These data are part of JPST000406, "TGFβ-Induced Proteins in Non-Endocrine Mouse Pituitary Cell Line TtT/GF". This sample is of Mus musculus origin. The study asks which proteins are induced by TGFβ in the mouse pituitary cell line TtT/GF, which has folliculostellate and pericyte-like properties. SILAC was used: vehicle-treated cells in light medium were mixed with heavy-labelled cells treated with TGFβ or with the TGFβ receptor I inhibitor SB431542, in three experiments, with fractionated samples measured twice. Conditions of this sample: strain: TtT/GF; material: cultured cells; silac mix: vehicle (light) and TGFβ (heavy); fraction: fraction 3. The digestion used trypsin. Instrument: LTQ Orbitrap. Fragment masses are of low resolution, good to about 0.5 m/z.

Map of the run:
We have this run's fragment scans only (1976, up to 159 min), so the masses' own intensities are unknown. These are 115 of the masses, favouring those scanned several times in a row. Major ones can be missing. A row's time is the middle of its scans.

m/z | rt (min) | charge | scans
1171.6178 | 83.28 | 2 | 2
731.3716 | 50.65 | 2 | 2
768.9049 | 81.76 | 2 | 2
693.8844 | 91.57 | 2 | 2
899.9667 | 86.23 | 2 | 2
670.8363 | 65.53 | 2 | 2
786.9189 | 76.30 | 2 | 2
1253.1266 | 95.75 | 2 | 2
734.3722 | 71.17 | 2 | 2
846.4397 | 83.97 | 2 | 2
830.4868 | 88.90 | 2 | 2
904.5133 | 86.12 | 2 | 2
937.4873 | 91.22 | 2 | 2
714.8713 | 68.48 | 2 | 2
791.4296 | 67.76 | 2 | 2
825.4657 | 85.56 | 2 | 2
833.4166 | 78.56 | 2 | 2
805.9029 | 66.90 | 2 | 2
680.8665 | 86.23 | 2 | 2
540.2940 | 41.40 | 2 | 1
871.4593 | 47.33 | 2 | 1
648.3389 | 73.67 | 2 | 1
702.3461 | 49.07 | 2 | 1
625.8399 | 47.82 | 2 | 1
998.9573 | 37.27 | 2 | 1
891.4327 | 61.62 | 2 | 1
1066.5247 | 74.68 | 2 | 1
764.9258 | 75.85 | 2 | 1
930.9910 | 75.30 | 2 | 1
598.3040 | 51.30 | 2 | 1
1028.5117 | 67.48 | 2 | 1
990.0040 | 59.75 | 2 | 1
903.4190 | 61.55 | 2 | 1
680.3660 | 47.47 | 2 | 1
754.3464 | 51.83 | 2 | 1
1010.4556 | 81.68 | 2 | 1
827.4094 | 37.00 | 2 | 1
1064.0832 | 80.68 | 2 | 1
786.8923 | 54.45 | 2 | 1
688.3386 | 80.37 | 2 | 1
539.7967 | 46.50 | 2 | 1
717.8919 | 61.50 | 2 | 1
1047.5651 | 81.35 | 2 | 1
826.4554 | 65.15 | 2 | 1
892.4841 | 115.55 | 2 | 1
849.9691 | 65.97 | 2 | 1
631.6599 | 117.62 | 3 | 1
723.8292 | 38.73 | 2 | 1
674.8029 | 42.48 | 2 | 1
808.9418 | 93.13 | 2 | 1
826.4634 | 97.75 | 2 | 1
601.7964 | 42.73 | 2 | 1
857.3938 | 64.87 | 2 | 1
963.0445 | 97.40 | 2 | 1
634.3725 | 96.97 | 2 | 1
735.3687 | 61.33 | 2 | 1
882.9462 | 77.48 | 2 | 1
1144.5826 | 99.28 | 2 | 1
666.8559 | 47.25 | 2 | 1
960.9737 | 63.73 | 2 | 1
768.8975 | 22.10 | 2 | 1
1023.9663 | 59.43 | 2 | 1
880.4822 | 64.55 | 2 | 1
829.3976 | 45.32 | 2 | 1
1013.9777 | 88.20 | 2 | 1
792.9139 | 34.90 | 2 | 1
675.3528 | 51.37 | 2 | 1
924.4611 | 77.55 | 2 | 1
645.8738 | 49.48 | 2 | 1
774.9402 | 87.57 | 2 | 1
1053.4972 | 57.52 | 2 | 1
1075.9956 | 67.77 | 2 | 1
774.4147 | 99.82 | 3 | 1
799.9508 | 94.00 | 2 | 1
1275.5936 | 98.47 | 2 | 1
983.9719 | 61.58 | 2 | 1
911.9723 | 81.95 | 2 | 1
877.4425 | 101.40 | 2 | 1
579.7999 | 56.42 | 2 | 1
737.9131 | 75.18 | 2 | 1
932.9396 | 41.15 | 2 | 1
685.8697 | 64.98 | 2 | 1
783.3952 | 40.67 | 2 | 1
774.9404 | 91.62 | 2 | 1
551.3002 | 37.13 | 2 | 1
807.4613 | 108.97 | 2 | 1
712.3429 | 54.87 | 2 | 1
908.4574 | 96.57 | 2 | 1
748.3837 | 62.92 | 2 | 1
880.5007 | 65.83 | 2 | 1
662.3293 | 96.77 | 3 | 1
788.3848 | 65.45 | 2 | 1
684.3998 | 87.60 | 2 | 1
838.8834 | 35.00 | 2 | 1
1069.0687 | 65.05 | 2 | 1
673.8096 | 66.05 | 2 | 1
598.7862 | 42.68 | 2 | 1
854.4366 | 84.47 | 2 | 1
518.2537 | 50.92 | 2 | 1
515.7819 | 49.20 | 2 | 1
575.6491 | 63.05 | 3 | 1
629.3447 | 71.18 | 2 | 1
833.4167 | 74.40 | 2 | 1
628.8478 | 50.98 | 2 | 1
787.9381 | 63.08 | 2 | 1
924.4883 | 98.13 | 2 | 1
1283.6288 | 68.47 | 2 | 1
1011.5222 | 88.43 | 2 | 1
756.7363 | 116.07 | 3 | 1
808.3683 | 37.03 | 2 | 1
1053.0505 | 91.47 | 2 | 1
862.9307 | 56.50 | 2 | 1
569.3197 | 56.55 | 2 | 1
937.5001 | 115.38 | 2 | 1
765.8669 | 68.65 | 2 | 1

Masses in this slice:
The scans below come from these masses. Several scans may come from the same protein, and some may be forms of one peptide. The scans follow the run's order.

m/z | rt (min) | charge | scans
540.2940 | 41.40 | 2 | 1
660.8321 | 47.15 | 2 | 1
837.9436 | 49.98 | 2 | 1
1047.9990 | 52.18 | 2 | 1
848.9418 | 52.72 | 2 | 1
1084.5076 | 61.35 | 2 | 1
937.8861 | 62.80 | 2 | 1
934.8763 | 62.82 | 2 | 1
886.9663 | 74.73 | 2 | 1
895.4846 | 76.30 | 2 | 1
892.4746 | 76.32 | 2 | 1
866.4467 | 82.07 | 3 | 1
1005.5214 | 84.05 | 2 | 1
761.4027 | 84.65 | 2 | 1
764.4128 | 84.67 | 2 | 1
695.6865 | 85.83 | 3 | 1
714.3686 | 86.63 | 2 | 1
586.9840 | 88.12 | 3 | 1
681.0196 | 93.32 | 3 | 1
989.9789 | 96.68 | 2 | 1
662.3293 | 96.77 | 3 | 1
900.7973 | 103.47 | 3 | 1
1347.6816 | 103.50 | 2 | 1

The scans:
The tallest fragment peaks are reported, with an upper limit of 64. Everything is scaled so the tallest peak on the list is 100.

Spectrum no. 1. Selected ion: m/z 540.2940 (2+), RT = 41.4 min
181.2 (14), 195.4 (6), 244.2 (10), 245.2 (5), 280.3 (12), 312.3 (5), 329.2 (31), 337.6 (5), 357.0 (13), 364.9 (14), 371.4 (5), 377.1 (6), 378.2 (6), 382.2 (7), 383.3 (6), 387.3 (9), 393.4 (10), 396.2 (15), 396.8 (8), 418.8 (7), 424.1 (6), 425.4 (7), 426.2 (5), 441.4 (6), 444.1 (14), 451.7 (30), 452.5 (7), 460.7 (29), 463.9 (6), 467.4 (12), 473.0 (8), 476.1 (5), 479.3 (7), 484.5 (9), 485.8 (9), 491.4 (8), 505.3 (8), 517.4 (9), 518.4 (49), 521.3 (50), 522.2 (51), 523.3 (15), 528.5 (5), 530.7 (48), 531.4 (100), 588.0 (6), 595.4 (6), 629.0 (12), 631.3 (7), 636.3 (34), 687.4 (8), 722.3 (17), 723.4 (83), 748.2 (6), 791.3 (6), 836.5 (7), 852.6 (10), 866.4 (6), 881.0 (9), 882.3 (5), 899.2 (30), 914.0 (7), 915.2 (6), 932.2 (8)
Suggested sequence: AGDLSNELVR(+6.02) (confident)
Matched peaks:
- y1, 181.2
- y2, 280.3
- y3, 393.4
- y4, 522.2
- y5, 636.3
- y6, 723.4
- y7, 836.5
- y7++, 418.8
- b3, 244.2
- b4, 357.0
- b5, 444.1
- b7, 687.4
- b9, 899.2
- y8-H2O++, 467.4
- b9-NH3, 882.3
- a4, 329.2
- y4-NH3 or y9++, 505.3
- precursor-H2O++, 531.4
- y4 13C, 523.3

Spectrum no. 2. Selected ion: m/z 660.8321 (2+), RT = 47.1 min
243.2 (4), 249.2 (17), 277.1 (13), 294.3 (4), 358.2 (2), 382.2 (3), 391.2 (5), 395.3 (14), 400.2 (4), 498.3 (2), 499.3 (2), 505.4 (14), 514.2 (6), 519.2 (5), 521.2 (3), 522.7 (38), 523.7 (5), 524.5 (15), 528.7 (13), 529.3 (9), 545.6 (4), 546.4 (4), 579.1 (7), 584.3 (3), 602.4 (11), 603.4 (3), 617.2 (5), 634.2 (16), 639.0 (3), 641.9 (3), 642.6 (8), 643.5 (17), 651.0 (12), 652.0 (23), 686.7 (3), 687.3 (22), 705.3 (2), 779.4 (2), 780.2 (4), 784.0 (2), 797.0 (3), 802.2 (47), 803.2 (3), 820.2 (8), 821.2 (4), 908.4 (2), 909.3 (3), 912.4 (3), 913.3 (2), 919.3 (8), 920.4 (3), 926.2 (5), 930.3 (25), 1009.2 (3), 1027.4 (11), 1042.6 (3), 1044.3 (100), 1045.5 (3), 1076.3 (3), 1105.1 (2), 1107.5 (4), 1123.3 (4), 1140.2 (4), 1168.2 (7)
Suggested sequence: YLNQDYETLR(+6.02) (confident)
Matched peaks:
- y2, 294.3
- y3, 395.3
- y4, 524.5
- y5, 687.3
- y6, 802.2
- y7, 930.3
- y8, 1044.3
- y8++, 522.7
- b2, 277.1
- b3, 391.2
- b4, 519.2
- b5, 634.2
- b7, 926.2
- b8, 1027.4
- y7-H2O, 912.4
- b5-NH3, 617.2
- b6-H2O, 779.4
- b6-NH3, 780.2
- b7-H2O, 908.4
- b7-NH3, 909.3
- b9-NH3, 1123.3
- a2, 249.2
- precursor-H2O++, 652.0
- y6 13C, 803.2
- y8 13C, 1045.5

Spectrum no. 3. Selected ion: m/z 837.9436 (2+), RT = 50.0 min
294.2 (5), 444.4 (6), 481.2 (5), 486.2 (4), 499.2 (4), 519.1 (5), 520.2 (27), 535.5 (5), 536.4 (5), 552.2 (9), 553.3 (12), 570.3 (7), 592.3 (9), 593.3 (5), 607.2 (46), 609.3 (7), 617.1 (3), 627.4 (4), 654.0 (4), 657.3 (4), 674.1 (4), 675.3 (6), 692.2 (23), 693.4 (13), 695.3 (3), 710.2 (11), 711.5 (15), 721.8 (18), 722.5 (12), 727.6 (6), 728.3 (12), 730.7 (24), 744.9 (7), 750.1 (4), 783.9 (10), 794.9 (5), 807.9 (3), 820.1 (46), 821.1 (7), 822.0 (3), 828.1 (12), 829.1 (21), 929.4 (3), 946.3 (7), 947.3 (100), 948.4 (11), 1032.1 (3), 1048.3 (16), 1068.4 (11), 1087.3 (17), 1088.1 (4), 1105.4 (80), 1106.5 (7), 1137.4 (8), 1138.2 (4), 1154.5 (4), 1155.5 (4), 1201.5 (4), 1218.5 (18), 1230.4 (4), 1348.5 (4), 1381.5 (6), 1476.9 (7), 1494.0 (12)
Suggested sequence: TLNQLGTPQDSPELR(+6.02) (confident)
Matched peaks:
- y4, 520.2
- y5, 607.2
- y8, 947.3
- y9, 1048.3
- y10, 1105.4
- y11, 1218.5
- y13++, 730.7
- b5, 570.3
- b7, 728.3
- b10, 1068.4
- b13, 1381.5
- y8-H2O, 929.4
- y10-H2O, 1087.3
- y11-NH3, 1201.5
- y13-H2O++, 721.8
- b5-H2O, 552.2
- b6-H2O, 609.3
- b7-H2O, 710.2
- b11-H2O, 1137.4
- b5-NH3 or y10++, 553.3
- precursor-H2O++, 829.1
- y8 13C, 948.4
- y10 13C, 1106.5
- b11-H2O 13C, 1138.2

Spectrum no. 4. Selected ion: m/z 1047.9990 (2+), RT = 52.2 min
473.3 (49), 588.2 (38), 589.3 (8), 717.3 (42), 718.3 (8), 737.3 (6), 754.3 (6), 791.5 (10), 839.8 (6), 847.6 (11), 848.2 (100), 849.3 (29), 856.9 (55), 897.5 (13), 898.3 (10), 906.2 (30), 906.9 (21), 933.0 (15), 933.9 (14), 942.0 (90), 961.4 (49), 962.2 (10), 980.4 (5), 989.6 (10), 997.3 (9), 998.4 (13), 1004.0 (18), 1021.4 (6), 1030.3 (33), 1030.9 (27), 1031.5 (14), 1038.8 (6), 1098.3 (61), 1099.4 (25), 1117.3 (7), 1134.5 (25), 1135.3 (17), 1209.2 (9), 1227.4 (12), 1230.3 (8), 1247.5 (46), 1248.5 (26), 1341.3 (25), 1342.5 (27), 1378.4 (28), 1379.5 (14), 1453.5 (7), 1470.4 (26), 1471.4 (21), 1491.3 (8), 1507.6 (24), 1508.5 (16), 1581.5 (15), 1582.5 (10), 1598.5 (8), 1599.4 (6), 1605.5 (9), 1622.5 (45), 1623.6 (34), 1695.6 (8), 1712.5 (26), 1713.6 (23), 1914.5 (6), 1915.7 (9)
Suggested sequence: VLAVNQENEHLMEDYER(+6.02) (confident)
Matched peaks:
- y3, 473.3
- y4, 588.2
- y5, 717.3
- y6, 848.2
- y7, 961.4
- y8, 1098.3
- y9, 1227.4
- y10, 1341.3
- y11, 1470.4
- y12, 1598.5
- y13, 1712.5
- y13++, 856.9
- y14++, 906.2
- y15++, 942.0
- y16++, 998.4
- b7, 754.3
- b9, 997.3
- b10, 1134.5
- b11, 1247.5
- b12, 1378.4
- b13, 1507.6
- b14, 1622.5
- b16, 1914.5
- y11-NH3, 1453.5
- y12-NH3, 1581.5
- y13-NH3, 1695.6
- y14-H2O++, 897.5
- y15-H2O++, 933.0
- b7-NH3, 737.3
- b9-NH3, 980.4
- b10-NH3, 1117.3
- b14-NH3, 1605.5
- precursor-H2O++, 1038.8
- y4 13C, 589.3
- y5 13C, 718.3
- y6 13C, 849.3
- y7 13C, 962.2
- y8 13C, 1099.4
- b10 13C, 1135.3
- b11 13C, 1248.5
- b12 13C, 1379.5
- y11 13C, 1471.4
- b13 13C, 1508.5
- y12-NH3 13C, 1582.5
- y12 13C, 1599.4
- b14 13C, 1623.6
- y13 13C, 1713.6

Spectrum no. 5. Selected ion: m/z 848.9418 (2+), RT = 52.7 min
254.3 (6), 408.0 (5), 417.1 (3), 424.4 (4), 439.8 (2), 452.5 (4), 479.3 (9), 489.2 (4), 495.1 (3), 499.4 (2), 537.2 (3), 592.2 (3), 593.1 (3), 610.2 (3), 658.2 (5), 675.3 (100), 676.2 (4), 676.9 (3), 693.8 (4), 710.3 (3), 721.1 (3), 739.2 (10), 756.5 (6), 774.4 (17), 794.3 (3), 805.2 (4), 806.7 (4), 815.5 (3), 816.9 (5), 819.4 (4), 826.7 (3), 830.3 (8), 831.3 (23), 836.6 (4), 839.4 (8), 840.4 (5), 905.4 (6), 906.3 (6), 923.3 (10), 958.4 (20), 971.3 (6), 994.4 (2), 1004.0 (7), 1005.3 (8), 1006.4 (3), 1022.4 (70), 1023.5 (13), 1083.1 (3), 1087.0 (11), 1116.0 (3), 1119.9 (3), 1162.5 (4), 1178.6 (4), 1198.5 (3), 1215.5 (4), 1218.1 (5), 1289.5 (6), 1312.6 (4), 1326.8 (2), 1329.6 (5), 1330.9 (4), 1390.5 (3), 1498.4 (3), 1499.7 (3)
Suggested sequence: DHDNQEIAVPVANLR(+6.02) (confident)
Matched peaks:
- y3, 408.0
- y4, 479.3
- y6, 675.3
- y7, 774.4
- y9, 958.4
- y11, 1215.5
- y12, 1329.6
- b5, 610.2
- b6, 739.2
- b8, 923.3
- b9, 1022.4
- b12, 1289.5
- y11-NH3, 1198.5
- y12-NH3, 1312.6
- b5-H2O, 592.2
- b5-NH3, 593.1
- b6-H2O, 721.1
- b8-H2O, 905.4
- b8-NH3, 906.3
- b9-NH3, 1005.3
- b14-NH3, 1499.7
- a9, 994.4
- y6 13C, 676.2
- b9-NH3 13C, 1006.4
- b9 13C, 1023.5

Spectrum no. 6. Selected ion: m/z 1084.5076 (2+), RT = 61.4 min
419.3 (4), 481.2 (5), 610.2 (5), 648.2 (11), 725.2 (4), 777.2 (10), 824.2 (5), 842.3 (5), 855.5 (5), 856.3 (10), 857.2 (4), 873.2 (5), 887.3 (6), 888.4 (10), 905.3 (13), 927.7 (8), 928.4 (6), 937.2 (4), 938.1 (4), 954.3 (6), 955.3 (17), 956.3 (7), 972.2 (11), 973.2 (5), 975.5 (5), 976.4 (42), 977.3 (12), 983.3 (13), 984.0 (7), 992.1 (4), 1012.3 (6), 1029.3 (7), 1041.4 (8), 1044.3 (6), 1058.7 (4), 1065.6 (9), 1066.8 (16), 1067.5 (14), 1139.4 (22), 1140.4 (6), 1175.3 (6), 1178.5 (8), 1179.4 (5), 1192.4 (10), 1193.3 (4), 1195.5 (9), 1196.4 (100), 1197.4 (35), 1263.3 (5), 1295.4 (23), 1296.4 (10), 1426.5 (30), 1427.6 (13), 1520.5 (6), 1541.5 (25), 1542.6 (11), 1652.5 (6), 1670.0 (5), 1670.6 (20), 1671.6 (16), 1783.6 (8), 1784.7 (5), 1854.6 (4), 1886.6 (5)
Suggested sequence: NAQAIEDMVGYAQETQHEK(+6.02) (confident)
Matched peaks:
- y3, 419.3
- y5, 648.2
- y6, 777.2
- y7, 905.3
- y8, 976.4
- y9, 1139.4
- y10, 1196.4
- y11, 1295.4
- y12, 1426.5
- y13, 1541.5
- y14, 1670.6
- y15, 1783.6
- y16, 1854.6
- y16++, 927.7
- y17++, 992.1
- b8, 873.2
- b9, 972.2
- b10, 1029.3
- b11, 1192.4
- b12, 1263.3
- b14, 1520.5
- b17, 1886.6
- y7-H2O, 887.3
- y10-H2O, 1178.5
- y14-H2O, 1652.5
- b5-NH3, 481.2
- b6-NH3, 610.2
- b7-NH3, 725.2
- b8-NH3, 856.3
- b9-H2O, 954.3
- b9-NH3, 955.3
- b10-NH3, 1012.3
- b11-NH3, 1175.3
- b8-NH3 13C, 857.2
- b9-NH3 13C, 956.3
- b9 13C, 973.2
- y8 13C, 977.3
- y9 13C, 1140.4
- b11 13C, 1193.3
- y10 13C, 1197.4
- y11 13C, 1296.4
- y12 13C, 1427.6
- y13 13C, 1542.6
- y14 13C, 1671.6
- y15 13C, 1784.7

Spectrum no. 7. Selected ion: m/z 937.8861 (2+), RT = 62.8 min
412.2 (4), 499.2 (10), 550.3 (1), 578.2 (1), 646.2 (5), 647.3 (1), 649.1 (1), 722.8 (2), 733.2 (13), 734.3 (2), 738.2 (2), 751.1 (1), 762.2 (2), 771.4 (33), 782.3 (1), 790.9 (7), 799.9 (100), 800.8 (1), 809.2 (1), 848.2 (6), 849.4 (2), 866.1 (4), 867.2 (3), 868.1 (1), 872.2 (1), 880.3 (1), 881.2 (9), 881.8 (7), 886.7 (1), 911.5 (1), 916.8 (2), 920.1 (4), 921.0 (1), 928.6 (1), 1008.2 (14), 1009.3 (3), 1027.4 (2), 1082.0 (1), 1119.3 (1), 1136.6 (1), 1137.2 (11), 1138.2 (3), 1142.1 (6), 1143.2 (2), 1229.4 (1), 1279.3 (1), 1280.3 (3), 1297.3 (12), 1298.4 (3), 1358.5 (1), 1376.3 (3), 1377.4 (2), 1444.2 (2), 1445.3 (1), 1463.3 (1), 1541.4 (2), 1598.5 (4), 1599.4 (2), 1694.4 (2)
Suggested sequence: IYGPFC(+57.02)EC(+57.02)DSFSC(+57.02)AR(+6.02) (confident)
Matched peaks:
- y3, 412.2
- y4, 499.2
- y5, 646.2
- y6, 733.2
- y7, 848.2
- y8, 1008.2
- y9, 1137.2
- y10, 1297.3
- y12++, 771.4
- y13, 1598.5
- y13++, 799.9
- y14++, 881.2
- b7, 867.2
- b8, 1027.4
- b9, 1142.1
- b11, 1376.3
- y10-NH3, 1280.3
- y13-H2O++, 790.9
- y5 13C, 647.3
- y6 13C, 734.3
- y7 13C, 849.4
- b7 13C, 868.1
- y9 13C, 1138.2
- b9 13C, 1143.2
- y10 13C, 1298.4
- b11 13C, 1377.4
- y13 13C, 1599.4

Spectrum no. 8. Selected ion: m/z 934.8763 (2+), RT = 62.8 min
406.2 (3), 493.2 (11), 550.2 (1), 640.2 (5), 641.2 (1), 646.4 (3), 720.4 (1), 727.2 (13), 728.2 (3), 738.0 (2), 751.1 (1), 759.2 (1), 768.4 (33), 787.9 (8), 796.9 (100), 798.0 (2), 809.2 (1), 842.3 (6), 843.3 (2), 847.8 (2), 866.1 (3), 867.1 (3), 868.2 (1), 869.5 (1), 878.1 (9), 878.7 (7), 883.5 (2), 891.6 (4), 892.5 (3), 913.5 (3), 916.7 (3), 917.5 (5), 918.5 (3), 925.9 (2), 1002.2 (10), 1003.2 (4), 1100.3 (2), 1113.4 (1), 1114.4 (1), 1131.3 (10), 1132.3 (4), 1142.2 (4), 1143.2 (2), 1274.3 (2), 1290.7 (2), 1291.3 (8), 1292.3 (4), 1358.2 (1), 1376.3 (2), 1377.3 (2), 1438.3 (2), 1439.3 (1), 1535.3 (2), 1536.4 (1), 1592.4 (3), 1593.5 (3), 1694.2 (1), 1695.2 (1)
Against scan 7, the neutral mass is about 6.02 Da lighter. Recurring here: that scan's b7, b9 and b11. Moved by the same mass: that scan's y3 to 406.2, y4 to 493.2, y5 to 640.2, y6 to 727.2, y7 to 842.3.
Suggested sequence: IYGPFC(+57.02)EC(+57.02)DSFSC(+57.02)AR (confident)
Matched peaks:
- y3, 406.2
- y4, 493.2
- y5, 640.2
- y6, 727.2
- y7, 842.3
- y8, 1002.2
- y9, 1131.3
- y10, 1291.3
- y10++, 646.4
- y11, 1438.3
- y12++, 768.4
- y13, 1592.4
- y13++, 796.9
- y14++, 878.1
- b7, 867.1
- b9, 1142.2
- b11, 1376.3
- y13-H2O++, 787.9
- precursor-H2O++, 925.9
- y5 13C, 641.2
- y6 13C, 728.2
- y7 13C, 843.3
- b7 13C, 868.2
- y8 13C, 1003.2
- y9 13C, 1132.3
- b9 13C, 1143.2
- y10 13C, 1292.3
- b11 13C, 1377.3
- y11 13C, 1439.3
- y13 13C, 1593.5

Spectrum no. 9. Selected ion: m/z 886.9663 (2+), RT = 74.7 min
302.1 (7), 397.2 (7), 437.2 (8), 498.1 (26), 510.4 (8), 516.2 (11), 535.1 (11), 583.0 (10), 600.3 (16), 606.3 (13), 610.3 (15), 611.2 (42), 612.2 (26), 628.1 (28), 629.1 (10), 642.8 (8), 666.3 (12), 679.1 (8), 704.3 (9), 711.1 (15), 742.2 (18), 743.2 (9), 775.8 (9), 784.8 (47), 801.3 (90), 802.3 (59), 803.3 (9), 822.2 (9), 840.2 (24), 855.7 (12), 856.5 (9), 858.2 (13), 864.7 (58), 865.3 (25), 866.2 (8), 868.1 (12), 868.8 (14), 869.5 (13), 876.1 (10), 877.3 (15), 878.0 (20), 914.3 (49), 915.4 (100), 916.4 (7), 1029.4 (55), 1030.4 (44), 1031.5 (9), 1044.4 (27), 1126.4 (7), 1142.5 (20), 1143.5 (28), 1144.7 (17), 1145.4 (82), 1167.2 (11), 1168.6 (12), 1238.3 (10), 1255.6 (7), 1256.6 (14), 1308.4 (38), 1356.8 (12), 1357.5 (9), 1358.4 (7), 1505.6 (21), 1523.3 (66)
Suggested sequence: FGPYYTEPVIAGLDPK(+6.02) (confident)
Matched peaks:
- y5, 535.1
- y6, 606.3
- y9, 915.4
- y10, 1044.4
- y11, 1145.4
- y12, 1308.4
- y14++, 784.8
- b3, 302.1
- b5, 628.1
- b7, 858.2
- b10, 1167.2
- b11, 1238.3
- b14, 1523.3
- y8-NH3, 801.3
- b6-H2O, 711.1
- b7-H2O, 840.2
- b14-H2O, 1505.6
- a4, 437.2
- precursor-H2O++, 878.0
- b5 13C, 629.1
- y8-NH3 13C, 802.3
- y9 13C, 916.4

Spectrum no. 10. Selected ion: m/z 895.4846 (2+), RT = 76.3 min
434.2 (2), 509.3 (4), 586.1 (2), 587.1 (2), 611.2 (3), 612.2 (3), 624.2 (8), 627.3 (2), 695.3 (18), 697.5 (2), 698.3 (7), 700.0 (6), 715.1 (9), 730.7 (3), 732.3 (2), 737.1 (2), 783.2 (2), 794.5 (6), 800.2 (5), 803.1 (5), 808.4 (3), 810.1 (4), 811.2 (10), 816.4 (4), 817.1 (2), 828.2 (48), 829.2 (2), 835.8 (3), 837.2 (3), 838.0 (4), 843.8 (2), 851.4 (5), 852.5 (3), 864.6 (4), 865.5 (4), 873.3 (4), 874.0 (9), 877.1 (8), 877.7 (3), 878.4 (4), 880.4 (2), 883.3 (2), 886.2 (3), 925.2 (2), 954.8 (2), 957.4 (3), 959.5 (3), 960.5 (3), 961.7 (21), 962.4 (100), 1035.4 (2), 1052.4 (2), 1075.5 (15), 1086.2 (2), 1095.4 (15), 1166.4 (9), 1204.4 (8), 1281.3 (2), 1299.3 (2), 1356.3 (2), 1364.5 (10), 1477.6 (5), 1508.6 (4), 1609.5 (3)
Suggested sequence: ALQIC(+57.02)ELPGLADQVTR(+6.02) (confident)
Matched peaks:
- y4, 509.3
- y5, 624.2
- y6, 695.3
- y7, 808.4
- y8, 865.5
- y9, 962.4
- y10, 1075.5
- y12, 1364.5
- y13, 1477.6
- b5, 586.1
- b6, 715.1
- b7, 828.2
- b8, 925.2
- b10, 1095.4
- b11, 1166.4
- b14, 1508.6
- b15, 1609.5
- b6-NH3, 698.3
- b7-NH3, 811.2
- b7 13C, 829.2

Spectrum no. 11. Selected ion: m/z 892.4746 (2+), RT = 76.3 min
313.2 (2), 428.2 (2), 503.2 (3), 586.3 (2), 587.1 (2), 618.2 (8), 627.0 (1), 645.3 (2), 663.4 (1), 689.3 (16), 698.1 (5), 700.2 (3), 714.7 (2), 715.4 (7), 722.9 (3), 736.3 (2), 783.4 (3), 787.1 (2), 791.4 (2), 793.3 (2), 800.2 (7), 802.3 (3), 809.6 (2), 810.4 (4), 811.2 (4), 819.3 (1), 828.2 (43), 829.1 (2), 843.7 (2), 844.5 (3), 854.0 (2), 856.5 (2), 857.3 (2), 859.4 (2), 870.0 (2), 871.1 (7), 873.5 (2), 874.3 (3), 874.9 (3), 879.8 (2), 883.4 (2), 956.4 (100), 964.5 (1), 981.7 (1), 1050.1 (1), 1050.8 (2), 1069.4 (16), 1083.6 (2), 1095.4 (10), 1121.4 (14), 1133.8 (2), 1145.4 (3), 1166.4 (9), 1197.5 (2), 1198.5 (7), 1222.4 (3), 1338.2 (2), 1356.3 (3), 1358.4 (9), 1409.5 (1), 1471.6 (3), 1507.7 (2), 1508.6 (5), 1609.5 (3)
Compared with scan 10, the neutral mass is about 6.02 Da lighter. Recurring here: that scan's b5, b6, b7, b10, b11, b14 and b15. Shifted by that mass: scan 10's y4 to 503.2, y5 to 618.2, y6 to 689.3, y7 to 802.3, y8 to 859.4.
Suggested sequence: ALQIC(+57.02)ELPGLADQVTR (confident)
Matched peaks:
- y4, 503.2
- y5, 618.2
- y6, 689.3
- y7, 802.3
- y8, 859.4
- y9, 956.4
- y10, 1069.4
- y11, 1198.5
- y12, 1358.4
- y13, 1471.6
- b3, 313.2
- b5, 586.3
- b6, 715.4
- b7, 828.2
- b10, 1095.4
- b11, 1166.4
- b14, 1508.6
- b15, 1609.5
- b6-NH3, 698.1
- b7-H2O, 810.4
- b7 13C, 829.1

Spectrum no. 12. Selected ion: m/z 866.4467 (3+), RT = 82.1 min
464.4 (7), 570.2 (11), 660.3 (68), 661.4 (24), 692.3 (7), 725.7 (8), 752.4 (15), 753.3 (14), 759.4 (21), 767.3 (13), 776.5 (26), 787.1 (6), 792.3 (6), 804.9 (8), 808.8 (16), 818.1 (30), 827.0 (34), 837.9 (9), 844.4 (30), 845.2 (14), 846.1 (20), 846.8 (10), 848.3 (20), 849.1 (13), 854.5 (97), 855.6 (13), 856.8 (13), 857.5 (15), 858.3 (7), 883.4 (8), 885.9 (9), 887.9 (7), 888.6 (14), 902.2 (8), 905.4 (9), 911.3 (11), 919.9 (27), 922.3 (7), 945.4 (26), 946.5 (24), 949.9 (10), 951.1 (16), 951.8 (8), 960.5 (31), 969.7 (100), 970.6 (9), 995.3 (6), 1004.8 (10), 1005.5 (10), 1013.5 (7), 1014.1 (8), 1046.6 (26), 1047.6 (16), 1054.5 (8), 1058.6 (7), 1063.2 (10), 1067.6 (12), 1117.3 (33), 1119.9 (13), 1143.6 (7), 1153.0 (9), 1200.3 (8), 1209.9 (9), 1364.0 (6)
Suggested sequence: TFSHELSDFGLESTTGEVPVVAIR(+6.02) (confident)
Matched peaks:
- y4, 464.4
- y6, 660.3
- y7, 759.4
- y8, 888.6
- y9, 945.4
- y10, 1046.6
- y20++, 1063.2
- b13++, 725.7
- b14++, 776.5
- b15++, 827.0
- b17++, 919.9
- b18++, 969.7
- b20++, 1067.6
- b21++, 1117.3
- b18-H2O++, 960.5
- b20-H2O++, 1058.6
- b22-H2O++, 1143.6
- y15++ or b14-H2O++, 767.3
- y6 13C, 661.4
- y10 13C, 1047.6

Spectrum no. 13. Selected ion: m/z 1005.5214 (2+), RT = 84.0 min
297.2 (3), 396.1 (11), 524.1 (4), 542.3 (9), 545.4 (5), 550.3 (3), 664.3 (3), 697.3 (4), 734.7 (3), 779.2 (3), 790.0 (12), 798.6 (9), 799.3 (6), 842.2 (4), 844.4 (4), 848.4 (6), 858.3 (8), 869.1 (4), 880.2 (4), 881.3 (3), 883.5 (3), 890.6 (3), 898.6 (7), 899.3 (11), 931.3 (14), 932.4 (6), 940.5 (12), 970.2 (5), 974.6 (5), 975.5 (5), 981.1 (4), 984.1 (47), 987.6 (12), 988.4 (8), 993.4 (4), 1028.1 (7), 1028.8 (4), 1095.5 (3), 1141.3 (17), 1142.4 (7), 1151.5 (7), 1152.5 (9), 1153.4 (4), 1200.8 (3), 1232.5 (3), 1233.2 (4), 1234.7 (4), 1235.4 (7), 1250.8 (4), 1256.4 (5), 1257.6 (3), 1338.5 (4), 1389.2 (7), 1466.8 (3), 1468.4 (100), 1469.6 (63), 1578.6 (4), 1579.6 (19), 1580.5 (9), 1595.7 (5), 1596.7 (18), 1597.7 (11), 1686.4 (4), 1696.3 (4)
Suggested sequence: NVTVQPDDPISFMQLTAK(+6.02) (confident)
Matched peaks:
- y6, 697.3
- y7, 844.4
- y8, 931.3
- y10, 1141.3
- y11, 1256.4
- y13, 1468.4
- y13++, 734.7
- y14, 1596.7
- y14++, 798.6
- y15++, 848.4
- y16++, 899.3
- b5, 542.3
- b8, 869.1
- y14-H2O, 1578.6
- y14-NH3, 1579.6
- y14-H2O++, 790.0
- b4-H2O, 396.1
- b5-H2O, 524.1
- y8 13C, 932.4
- y10 13C, 1142.4
- y11 13C, 1257.6
- y13 13C, 1469.6
- y14-NH3 13C, 1580.5
- y14 13C, 1597.7

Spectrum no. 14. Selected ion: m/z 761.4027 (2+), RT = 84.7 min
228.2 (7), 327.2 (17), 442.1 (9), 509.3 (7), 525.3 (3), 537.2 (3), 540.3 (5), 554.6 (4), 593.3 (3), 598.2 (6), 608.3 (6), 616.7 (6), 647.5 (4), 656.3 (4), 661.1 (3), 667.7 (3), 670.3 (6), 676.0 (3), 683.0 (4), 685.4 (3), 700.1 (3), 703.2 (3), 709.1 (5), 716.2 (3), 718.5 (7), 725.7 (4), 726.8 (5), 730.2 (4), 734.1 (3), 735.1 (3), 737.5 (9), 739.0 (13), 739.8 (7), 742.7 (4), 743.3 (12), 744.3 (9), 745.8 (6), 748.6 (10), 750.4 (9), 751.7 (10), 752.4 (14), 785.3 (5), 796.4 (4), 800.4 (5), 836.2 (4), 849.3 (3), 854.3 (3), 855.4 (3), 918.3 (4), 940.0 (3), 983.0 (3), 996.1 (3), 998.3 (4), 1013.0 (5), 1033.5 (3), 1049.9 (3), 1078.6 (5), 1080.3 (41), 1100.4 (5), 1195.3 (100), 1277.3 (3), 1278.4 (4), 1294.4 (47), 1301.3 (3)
Suggested sequence: NLVDPFVEVSFAGK (confident)
Matched peaks:
- y5, 509.3
- y6, 608.3
- y7, 737.5
- y10, 1080.3
- y11, 1195.3
- y12, 1294.4
- b2, 228.2
- b3, 327.2
- b4, 442.1
- b7, 785.3
- precursor-H2O++, 752.4

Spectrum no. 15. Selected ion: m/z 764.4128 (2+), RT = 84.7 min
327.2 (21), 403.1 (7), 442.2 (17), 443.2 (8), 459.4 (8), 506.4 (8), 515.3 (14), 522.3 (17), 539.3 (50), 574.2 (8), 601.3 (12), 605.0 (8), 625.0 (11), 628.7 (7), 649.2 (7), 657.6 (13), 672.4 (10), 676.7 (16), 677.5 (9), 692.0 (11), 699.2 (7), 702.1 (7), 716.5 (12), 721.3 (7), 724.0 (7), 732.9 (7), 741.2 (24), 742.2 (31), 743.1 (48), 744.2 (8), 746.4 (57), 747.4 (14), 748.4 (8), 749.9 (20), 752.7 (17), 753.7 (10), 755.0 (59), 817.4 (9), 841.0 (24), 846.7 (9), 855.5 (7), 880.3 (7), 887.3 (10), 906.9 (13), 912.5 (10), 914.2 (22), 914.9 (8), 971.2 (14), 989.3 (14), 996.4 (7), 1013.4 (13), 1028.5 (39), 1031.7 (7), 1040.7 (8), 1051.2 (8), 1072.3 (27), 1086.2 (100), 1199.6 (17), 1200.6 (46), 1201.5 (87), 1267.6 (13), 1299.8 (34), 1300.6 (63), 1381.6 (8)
Compared with scan 14, the neutral mass is about 6.02 Da heavier. Shared peaks include scan 14's b3 and b4. Shifted by that mass: that scan's y5 to 515.3, y7 to 743.1, y10 to 1086.2, y11 to 1201.5, y12 to 1300.6.
Suggested sequence: NLVDPFVEVSFAGK(+6.02) (confident)
Matched peaks:
- y5, 515.3
- y7, 743.1
- y9, 989.3
- y10, 1086.2
- y11, 1201.5
- y11++, 601.3
- y12, 1300.6
- b3, 327.2
- b4, 442.2
- b5, 539.3
- b8, 914.2
- b9, 1013.4
- b5-NH3, 522.3
- b9-NH3, 996.4
- precursor-H2O++, 755.0
- y7 13C, 744.2

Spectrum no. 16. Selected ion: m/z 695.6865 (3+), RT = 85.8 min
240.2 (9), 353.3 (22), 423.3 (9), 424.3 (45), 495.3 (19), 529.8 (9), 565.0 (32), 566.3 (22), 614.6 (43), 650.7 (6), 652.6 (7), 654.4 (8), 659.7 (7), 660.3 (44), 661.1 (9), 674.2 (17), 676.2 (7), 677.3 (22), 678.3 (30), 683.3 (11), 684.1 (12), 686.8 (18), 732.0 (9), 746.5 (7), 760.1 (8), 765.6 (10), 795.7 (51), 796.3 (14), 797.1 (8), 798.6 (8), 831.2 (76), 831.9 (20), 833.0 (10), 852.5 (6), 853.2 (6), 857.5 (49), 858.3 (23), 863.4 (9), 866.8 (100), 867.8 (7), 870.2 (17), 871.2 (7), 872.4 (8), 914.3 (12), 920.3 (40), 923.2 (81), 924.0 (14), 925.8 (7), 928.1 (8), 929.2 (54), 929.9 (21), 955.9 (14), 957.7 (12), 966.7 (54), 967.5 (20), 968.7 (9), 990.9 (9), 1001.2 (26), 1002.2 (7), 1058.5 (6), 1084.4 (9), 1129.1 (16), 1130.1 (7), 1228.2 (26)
Suggested sequence: NINADEAAAMGAVYQAAALSK(+6.02) (confident)
Matched peaks:
- y2, 240.2
- y3, 353.3
- y4, 424.3
- y5, 495.3
- y6, 566.3
- y8, 857.5
- y18++, 872.4
- y19++, 929.2
- b11, 1058.5
- b11++, 529.8
- b12++, 565.0
- b13++, 614.6
- b16++, 795.7
- b17++, 831.2
- b18++, 866.8
- b19++, 923.2
- b20++, 966.7
- y7-NH3, 677.3
- b9-H2O, 852.5
- b9-NH3, 853.2
- y8 13C, 858.3

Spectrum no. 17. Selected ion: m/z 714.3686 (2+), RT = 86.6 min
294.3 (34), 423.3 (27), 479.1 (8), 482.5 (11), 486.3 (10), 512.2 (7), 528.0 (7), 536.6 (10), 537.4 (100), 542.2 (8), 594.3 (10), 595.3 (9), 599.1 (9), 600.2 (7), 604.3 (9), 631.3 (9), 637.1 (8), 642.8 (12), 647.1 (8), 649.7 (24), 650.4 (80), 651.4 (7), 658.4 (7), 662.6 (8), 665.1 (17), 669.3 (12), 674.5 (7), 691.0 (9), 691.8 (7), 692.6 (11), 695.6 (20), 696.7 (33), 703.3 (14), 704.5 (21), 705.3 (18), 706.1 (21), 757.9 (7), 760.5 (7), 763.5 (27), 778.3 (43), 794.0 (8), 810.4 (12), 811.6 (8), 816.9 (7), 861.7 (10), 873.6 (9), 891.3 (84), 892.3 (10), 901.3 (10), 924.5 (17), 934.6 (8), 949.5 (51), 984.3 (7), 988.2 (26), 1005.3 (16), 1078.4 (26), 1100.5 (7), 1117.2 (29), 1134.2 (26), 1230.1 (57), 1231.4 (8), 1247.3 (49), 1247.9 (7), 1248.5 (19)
Suggested sequence: GYEEWLLNEIR(+6.02) (confident)
Matched peaks:
- y2, 294.3
- y3, 423.3
- y4, 537.4
- y5, 650.4
- y6, 763.5
- y7, 949.5
- y8, 1078.4
- y9++, 604.3
- b4, 479.1
- b5, 665.1
- b6, 778.3
- b7, 891.3
- b8, 1005.3
- b10, 1247.3
- b5-H2O, 647.1
- b8-NH3, 988.2
- y5 13C, 651.4
- b7 13C, 892.3

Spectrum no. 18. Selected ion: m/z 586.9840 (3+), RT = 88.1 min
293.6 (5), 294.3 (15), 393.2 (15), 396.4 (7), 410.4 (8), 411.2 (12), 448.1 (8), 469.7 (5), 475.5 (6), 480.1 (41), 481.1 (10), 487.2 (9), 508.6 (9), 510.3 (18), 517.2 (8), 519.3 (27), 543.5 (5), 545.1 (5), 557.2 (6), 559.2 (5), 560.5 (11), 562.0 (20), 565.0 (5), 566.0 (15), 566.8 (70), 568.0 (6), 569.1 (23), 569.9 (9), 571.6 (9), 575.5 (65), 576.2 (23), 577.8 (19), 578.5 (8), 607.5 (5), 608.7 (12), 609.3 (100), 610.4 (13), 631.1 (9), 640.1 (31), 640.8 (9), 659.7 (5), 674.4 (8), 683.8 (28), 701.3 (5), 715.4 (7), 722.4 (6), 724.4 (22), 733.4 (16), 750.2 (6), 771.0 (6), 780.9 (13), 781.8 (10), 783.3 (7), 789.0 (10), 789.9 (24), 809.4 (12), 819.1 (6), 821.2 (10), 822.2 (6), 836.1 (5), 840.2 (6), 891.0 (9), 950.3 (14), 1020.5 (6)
Suggested sequence: AEAVHEALESLESVLR(+6.02) (confident)
Matched peaks:
- y2, 294.3
- y3, 393.2
- y4, 480.1
- y5, 609.3
- y6, 722.4
- y7, 809.4
- y8++, 469.7
- y10++, 562.0
- b8++, 411.2
- b9, 950.3
- b10++, 519.3
- b11++, 575.5
- b12++, 640.1
- b13++, 683.8
- b14++, 733.4
- b15++, 789.9
- y9-H2O++, 517.2
- b10-H2O++, 510.3
- b11-H2O++, 566.8
- b14-H2O++, 724.4
- b15-H2O++, 780.9
- y4 13C, 481.1
- y5 13C, 610.4

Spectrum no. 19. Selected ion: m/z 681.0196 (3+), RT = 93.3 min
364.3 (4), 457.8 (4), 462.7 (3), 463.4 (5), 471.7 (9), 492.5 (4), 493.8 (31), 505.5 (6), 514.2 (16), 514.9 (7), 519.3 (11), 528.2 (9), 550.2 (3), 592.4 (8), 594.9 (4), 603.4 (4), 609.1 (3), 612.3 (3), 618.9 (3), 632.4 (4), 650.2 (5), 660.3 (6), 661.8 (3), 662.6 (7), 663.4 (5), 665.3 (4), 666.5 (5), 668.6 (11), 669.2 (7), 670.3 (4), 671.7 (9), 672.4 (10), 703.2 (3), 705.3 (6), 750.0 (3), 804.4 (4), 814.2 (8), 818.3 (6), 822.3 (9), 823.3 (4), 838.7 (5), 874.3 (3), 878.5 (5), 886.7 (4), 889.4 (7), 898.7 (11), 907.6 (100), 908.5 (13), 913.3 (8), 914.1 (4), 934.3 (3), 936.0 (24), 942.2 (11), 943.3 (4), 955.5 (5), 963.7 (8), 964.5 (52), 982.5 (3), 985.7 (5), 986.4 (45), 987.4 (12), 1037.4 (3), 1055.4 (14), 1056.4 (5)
Suggested sequence: IGDQEFDHLPALLEFYK(+6.02) (confident)
Matched peaks:
- y5, 705.3
- y6, 818.3
- y7, 889.4
- y8, 986.4
- y8++, 493.8
- y9++, 550.2
- y12++, 750.0
- y14++, 878.5
- y16++, 964.5
- b8, 942.2
- b8++, 471.7
- b9, 1055.4
- b9++, 528.2
- b11++, 612.3
- b12++, 668.6
- b9-H2O++, 519.3
- y15++ or b16-H2O++, 936.0
- b8 13C, 943.3
- y8 13C, 987.4
- b9 13C, 1056.4

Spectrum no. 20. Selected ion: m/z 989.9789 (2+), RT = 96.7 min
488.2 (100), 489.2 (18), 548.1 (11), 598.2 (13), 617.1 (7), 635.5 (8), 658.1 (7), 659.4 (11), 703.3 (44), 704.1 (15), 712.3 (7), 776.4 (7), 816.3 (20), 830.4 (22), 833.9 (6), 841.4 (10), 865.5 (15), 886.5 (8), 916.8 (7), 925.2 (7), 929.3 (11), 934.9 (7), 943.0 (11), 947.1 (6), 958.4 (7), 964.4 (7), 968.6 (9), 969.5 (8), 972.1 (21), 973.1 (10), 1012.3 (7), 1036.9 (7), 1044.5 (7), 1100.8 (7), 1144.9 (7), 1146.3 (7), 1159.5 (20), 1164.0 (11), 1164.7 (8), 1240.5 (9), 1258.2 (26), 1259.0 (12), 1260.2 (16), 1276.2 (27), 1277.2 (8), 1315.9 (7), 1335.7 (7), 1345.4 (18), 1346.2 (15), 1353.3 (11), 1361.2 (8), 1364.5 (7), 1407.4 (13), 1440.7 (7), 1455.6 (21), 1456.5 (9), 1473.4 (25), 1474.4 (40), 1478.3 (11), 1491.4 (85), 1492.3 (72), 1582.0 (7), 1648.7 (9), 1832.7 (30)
Suggested sequence: SYFSSFTDDIISQPMLK (confident)
Matched peaks:
- y4, 488.2
- y6, 703.3
- y7, 816.3
- y8, 929.3
- y9, 1044.5
- y10, 1159.5
- y12, 1407.4
- b8, 934.9
- b11, 1276.2
- b13, 1491.4
- b16, 1832.7
- y5-H2O, 598.2
- b10-NH3, 1146.3
- b11-H2O, 1258.2
- b12-H2O, 1345.4
- b13-H2O, 1473.4
- b13-NH3, 1474.4
- y4 13C, 489.2
- y6 13C, 704.1
- b11 13C, 1277.2
- b13 13C, 1492.3

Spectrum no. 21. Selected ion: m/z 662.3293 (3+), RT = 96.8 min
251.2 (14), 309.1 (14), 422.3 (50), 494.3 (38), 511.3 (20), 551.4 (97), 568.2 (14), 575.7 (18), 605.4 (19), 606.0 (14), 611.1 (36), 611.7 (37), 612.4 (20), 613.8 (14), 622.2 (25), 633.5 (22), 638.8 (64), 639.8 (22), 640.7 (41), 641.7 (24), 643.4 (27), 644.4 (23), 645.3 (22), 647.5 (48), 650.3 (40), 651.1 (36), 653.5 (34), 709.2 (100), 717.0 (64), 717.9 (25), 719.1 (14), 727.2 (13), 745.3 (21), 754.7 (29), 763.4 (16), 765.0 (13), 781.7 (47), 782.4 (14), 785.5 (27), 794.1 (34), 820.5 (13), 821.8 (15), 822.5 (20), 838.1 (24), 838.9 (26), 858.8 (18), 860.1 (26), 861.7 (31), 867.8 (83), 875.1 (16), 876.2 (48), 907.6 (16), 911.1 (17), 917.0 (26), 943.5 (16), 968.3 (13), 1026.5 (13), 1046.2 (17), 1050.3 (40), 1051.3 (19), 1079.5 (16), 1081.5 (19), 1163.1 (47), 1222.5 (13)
Against scan 20, the neutral mass is about 6.02 Da heavier. Moved by the same mass: scan 20's y4 to 494.3, y6 to 709.2, y7 to 822.5.
Suggested sequence: SYFSSFTDDIISQPMLK(+6.02) (confident)
Matched peaks:
- y4, 494.3
- y5, 622.2
- y6, 709.2
- y7, 822.5
- y15++, 867.8
- b11++, 638.8
- b16++, 917.0
- b9 or y9, 1050.3

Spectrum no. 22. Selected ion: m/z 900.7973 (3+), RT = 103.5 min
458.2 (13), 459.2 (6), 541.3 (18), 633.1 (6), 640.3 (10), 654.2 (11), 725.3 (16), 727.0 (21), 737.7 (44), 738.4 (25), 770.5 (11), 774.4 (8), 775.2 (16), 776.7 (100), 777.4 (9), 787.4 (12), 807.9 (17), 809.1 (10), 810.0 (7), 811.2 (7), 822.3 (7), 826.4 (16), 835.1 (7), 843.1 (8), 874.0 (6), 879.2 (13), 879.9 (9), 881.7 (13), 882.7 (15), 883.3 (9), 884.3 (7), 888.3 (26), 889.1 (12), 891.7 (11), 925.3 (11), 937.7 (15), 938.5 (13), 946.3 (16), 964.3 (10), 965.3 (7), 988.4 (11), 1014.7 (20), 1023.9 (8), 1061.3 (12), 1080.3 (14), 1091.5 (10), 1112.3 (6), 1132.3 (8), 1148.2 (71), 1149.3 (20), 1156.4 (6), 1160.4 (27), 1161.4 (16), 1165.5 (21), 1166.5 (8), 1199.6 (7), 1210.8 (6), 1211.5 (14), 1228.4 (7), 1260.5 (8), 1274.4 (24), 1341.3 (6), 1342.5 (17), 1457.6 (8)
Suggested sequence: YLLQYQEPIPC(+57.02)EQLVTALC(+57.02)DIK(+6.02) (fairly confident)
Matched peaks:
- y4, 541.3
- y5, 654.2
- y6, 725.3
- y7, 826.4
- y8, 925.3
- y13++, 776.7
- y15++, 881.7
- y16++, 946.3
- y19++, 1156.4
- b14++, 888.3
- b16++, 988.4
- b17++, 1023.9
- b19++, 1160.4
- b10-NH3, 1228.4

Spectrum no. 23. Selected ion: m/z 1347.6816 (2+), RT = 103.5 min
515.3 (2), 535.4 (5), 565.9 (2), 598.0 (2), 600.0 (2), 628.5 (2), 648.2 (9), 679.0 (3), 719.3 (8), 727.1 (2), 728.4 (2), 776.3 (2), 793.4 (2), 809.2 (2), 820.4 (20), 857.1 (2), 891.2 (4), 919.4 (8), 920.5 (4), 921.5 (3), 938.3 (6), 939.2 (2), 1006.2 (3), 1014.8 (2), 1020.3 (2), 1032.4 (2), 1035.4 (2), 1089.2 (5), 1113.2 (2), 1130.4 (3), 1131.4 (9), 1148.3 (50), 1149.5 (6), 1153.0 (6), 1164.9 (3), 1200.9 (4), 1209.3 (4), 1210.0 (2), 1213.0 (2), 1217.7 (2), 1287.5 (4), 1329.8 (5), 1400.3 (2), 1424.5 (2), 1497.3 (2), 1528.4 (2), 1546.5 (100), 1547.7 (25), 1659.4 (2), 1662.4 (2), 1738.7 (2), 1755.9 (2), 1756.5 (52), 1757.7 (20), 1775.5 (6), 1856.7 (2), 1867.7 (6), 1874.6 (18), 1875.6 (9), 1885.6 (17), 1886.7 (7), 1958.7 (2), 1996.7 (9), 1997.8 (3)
Compared with scan 22, the neutral mass is about 6.02 Da lighter. Moved by the same mass, divided by the ion's charge: scan 22's y5 to 648.2, y6 to 719.3, y7 to 820.4, y8 to 919.4, y19++ to 1153.0.
Suggested sequence: YLLQYQEPIPC(+57.02)EQLVTALC(+57.02)DIK (confident)
Matched peaks:
- y5, 648.2
- y6, 719.3
- y7, 820.4
- y8, 919.4
- y9, 1032.4
- y13, 1546.5
- y15, 1756.5
- y16, 1885.6
- y18++, 1089.2
- y19++, 1153.0
- b6, 809.2
- b7, 938.3
- b8, 1035.4
- b9, 1148.3
- b15, 1874.6
- y13-H2O, 1528.4
- y15-H2O, 1738.7
- y16-H2O, 1867.7
- y17-NH3, 1996.7
- b9-H2O, 1130.4
- b9-NH3, 1131.4
- b15-H2O, 1856.7
- b16-NH3, 1958.7
- y8 13C, 920.5
- b7 13C, 939.2
- b9 13C, 1149.5
- y13 13C, 1547.7
- b15 13C, 1875.6
- y16 13C, 1886.7
- y17-NH3 13C, 1997.8

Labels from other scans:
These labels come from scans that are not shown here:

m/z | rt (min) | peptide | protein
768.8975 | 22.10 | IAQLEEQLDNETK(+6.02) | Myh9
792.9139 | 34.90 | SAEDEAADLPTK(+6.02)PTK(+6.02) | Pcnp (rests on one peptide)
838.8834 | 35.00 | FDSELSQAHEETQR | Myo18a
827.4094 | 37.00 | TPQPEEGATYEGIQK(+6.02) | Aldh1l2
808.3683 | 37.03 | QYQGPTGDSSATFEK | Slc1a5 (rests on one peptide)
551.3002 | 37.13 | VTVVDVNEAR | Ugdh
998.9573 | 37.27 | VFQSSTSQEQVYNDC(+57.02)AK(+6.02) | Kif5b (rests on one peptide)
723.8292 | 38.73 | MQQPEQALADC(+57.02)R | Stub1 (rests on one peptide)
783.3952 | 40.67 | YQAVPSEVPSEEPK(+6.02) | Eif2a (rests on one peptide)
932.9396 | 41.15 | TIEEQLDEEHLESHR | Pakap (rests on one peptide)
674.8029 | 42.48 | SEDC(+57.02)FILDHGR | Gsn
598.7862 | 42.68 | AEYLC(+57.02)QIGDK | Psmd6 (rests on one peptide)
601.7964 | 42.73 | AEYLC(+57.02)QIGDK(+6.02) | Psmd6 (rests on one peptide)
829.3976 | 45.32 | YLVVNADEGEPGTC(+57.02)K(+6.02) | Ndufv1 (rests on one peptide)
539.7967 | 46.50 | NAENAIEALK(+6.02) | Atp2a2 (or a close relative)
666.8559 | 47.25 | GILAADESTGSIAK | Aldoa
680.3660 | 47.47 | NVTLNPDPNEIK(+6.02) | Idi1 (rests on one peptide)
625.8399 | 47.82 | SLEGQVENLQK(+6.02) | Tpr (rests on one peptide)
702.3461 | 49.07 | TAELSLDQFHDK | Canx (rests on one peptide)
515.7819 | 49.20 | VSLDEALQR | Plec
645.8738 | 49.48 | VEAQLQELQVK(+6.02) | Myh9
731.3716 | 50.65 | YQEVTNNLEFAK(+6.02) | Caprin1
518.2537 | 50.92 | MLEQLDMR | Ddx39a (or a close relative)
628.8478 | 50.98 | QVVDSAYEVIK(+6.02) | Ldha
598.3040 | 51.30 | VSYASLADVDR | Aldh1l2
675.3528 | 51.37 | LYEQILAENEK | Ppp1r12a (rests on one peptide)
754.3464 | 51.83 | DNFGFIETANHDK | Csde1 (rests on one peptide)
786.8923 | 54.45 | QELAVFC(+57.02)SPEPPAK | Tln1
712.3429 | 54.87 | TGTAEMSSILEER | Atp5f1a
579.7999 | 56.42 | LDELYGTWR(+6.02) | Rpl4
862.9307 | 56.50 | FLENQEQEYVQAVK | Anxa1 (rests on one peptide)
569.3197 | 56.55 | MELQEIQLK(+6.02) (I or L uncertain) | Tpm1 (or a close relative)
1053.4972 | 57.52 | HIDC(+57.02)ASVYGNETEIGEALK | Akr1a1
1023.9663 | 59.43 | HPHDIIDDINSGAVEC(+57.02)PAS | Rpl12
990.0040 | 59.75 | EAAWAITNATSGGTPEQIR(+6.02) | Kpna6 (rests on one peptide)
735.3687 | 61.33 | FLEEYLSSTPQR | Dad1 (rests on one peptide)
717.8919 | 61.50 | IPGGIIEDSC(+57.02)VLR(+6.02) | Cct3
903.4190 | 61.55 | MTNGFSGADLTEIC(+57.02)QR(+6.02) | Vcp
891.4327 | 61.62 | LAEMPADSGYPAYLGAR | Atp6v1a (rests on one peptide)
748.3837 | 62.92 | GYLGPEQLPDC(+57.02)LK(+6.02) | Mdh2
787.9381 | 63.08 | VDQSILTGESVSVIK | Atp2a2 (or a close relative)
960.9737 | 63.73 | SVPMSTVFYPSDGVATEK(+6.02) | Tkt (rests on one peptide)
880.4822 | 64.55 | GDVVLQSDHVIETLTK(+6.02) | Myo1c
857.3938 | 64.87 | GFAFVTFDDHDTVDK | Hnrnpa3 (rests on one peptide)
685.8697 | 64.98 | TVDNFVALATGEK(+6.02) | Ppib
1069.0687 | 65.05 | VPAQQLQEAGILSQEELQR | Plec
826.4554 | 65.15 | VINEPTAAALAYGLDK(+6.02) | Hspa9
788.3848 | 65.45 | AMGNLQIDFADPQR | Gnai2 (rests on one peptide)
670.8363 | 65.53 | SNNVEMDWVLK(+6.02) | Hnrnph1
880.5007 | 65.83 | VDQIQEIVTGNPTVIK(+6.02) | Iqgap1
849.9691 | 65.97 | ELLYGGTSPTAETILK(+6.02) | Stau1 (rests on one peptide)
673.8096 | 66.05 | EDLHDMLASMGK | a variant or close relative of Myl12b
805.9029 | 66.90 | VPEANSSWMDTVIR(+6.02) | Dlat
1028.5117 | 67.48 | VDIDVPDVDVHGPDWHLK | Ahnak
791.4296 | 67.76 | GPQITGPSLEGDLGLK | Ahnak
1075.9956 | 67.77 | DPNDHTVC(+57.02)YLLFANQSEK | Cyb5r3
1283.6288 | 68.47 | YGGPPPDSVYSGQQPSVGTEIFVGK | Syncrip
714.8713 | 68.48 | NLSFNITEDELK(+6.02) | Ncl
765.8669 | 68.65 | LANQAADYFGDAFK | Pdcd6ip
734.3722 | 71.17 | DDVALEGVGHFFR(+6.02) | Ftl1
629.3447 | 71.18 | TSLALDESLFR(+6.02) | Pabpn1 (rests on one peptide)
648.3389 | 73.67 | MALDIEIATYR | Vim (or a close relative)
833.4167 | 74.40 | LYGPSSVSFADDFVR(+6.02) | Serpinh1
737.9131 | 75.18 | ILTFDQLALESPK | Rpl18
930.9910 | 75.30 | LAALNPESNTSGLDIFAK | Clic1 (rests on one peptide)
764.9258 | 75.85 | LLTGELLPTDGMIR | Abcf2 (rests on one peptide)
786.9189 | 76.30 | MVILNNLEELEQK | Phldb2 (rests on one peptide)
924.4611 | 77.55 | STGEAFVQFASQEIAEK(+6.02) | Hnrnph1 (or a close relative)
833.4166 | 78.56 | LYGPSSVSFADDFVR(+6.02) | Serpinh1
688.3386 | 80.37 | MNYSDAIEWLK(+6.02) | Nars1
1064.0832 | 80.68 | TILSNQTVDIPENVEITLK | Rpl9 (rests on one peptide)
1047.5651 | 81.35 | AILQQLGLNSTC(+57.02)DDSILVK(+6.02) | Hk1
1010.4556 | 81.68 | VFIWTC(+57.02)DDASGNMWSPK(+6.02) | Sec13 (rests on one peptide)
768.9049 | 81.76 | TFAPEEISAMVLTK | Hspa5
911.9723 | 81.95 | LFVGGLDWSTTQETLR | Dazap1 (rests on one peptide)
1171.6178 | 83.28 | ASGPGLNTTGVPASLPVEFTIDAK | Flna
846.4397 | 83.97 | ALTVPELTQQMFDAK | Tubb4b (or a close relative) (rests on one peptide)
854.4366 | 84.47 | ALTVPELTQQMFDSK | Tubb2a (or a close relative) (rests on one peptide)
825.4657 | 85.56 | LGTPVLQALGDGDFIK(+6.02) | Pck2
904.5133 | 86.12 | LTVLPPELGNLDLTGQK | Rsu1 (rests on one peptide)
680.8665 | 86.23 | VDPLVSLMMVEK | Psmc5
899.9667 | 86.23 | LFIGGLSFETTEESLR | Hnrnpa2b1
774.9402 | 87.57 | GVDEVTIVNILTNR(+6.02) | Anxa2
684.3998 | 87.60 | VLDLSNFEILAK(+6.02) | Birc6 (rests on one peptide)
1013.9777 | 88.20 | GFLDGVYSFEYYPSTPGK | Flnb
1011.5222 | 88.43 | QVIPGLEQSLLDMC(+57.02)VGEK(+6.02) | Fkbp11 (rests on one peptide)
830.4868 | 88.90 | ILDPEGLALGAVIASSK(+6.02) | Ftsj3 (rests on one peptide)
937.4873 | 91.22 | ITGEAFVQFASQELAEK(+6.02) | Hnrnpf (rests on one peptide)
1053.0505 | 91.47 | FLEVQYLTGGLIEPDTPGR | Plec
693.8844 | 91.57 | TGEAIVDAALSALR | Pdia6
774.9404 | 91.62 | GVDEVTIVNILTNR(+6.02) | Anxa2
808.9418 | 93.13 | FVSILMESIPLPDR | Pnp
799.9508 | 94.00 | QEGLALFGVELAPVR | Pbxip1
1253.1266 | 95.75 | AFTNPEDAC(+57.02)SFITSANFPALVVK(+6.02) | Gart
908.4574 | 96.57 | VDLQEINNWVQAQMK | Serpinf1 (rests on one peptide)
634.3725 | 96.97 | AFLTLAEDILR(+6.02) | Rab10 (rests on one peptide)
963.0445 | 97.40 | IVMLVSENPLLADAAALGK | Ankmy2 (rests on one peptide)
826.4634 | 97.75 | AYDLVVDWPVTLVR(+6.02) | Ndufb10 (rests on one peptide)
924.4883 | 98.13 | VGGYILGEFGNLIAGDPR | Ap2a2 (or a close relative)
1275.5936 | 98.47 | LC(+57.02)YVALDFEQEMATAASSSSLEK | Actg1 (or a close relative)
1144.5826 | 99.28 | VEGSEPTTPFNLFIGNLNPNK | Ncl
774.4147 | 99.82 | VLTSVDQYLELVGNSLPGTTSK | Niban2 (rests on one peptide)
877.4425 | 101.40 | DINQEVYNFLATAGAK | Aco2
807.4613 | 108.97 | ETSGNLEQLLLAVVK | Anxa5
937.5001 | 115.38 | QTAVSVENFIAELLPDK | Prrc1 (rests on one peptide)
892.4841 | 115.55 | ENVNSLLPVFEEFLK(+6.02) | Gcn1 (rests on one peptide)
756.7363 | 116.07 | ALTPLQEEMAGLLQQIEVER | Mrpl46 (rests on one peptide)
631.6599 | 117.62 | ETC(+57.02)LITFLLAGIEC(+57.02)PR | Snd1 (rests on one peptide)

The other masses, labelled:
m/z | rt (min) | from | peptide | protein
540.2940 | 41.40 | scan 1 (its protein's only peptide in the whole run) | AGDLSNELVR(+6.02) | Tns3 (rests on one peptide)
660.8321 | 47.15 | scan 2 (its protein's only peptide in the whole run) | YLNQDYETLR(+6.02) | Capn2 (rests on one peptide)
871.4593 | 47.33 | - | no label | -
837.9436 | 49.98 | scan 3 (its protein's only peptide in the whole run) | TLNQLGTPQDSPELR(+6.02) | Stx7 (rests on one peptide)
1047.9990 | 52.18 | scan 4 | VLAVNQENEHLMEDYER(+6.02) | Actn4
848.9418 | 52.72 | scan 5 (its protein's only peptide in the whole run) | DHDNQEIAVPVANLR(+6.02) | Npm3 (rests on one peptide)
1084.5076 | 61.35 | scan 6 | NAQAIEDMVGYAQETQHEK(+6.02) | Psmd1
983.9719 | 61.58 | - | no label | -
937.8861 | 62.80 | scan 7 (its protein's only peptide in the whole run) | IYGPFC(+57.02)EC(+57.02)DSFSC(+57.02)AR(+6.02) | Itgb5 (rests on one peptide)
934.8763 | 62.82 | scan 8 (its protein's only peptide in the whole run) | IYGPFC(+57.02)EC(+57.02)DSFSC(+57.02)AR | Itgb5 (rests on one peptide)
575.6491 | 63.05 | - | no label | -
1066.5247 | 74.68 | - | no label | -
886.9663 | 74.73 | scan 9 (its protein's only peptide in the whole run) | FGPYYTEPVIAGLDPK(+6.02) | Psmb3 (rests on one peptide)
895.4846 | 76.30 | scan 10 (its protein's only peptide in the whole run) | ALQIC(+57.02)ELPGLADQVTR(+6.02) | Mavs (rests on one peptide)
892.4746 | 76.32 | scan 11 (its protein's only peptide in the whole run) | ALQIC(+57.02)ELPGLADQVTR | Mavs (rests on one peptide)
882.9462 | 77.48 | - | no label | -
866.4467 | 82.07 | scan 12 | TFSHELSDFGLESTTGEVPVVAIR(+6.02) | Pdia3
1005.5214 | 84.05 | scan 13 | NVTVQPDDPISFMQLTAK(+6.02) | Copb1
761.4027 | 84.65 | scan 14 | NLVDPFVEVSFAGK | Myof (or a close relative)
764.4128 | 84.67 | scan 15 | NLVDPFVEVSFAGK(+6.02) | Myof (or a close relative)
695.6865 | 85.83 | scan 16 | NINADEAAAMGAVYQAAALSK(+6.02) | Hyou1
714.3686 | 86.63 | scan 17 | GYEEWLLNEIR(+6.02) | Actn4 (or a close relative)
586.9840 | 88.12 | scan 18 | AEAVHEALESLESVLR(+6.02) | Utrn
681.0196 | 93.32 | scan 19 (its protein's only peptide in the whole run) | IGDQEFDHLPALLEFYK(+6.02) | Crkl (rests on one peptide)
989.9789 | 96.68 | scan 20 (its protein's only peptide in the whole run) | SYFSSFTDDIISQPMLK | Tomm70 (rests on one peptide)
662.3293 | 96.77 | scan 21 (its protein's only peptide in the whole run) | SYFSSFTDDIISQPMLK(+6.02) | Tomm70 (rests on one peptide)
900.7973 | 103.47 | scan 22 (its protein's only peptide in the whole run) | YLLQYQEPIPC(+57.02)EQLVTALC(+57.02)DIK(+6.02) | Psma4 (rests on one peptide)
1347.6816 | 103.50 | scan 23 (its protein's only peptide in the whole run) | YLLQYQEPIPC(+57.02)EQLVTALC(+57.02)DIK | Psma4 (rests on one peptide)

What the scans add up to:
- Scans 4 and 17: 2 peptides of Alpha-actinin-4 (Actn4, P57780). These scans cover residues 285-301 and 397-407 of its 912 residues. 1 of the peptides could also come from a close relative.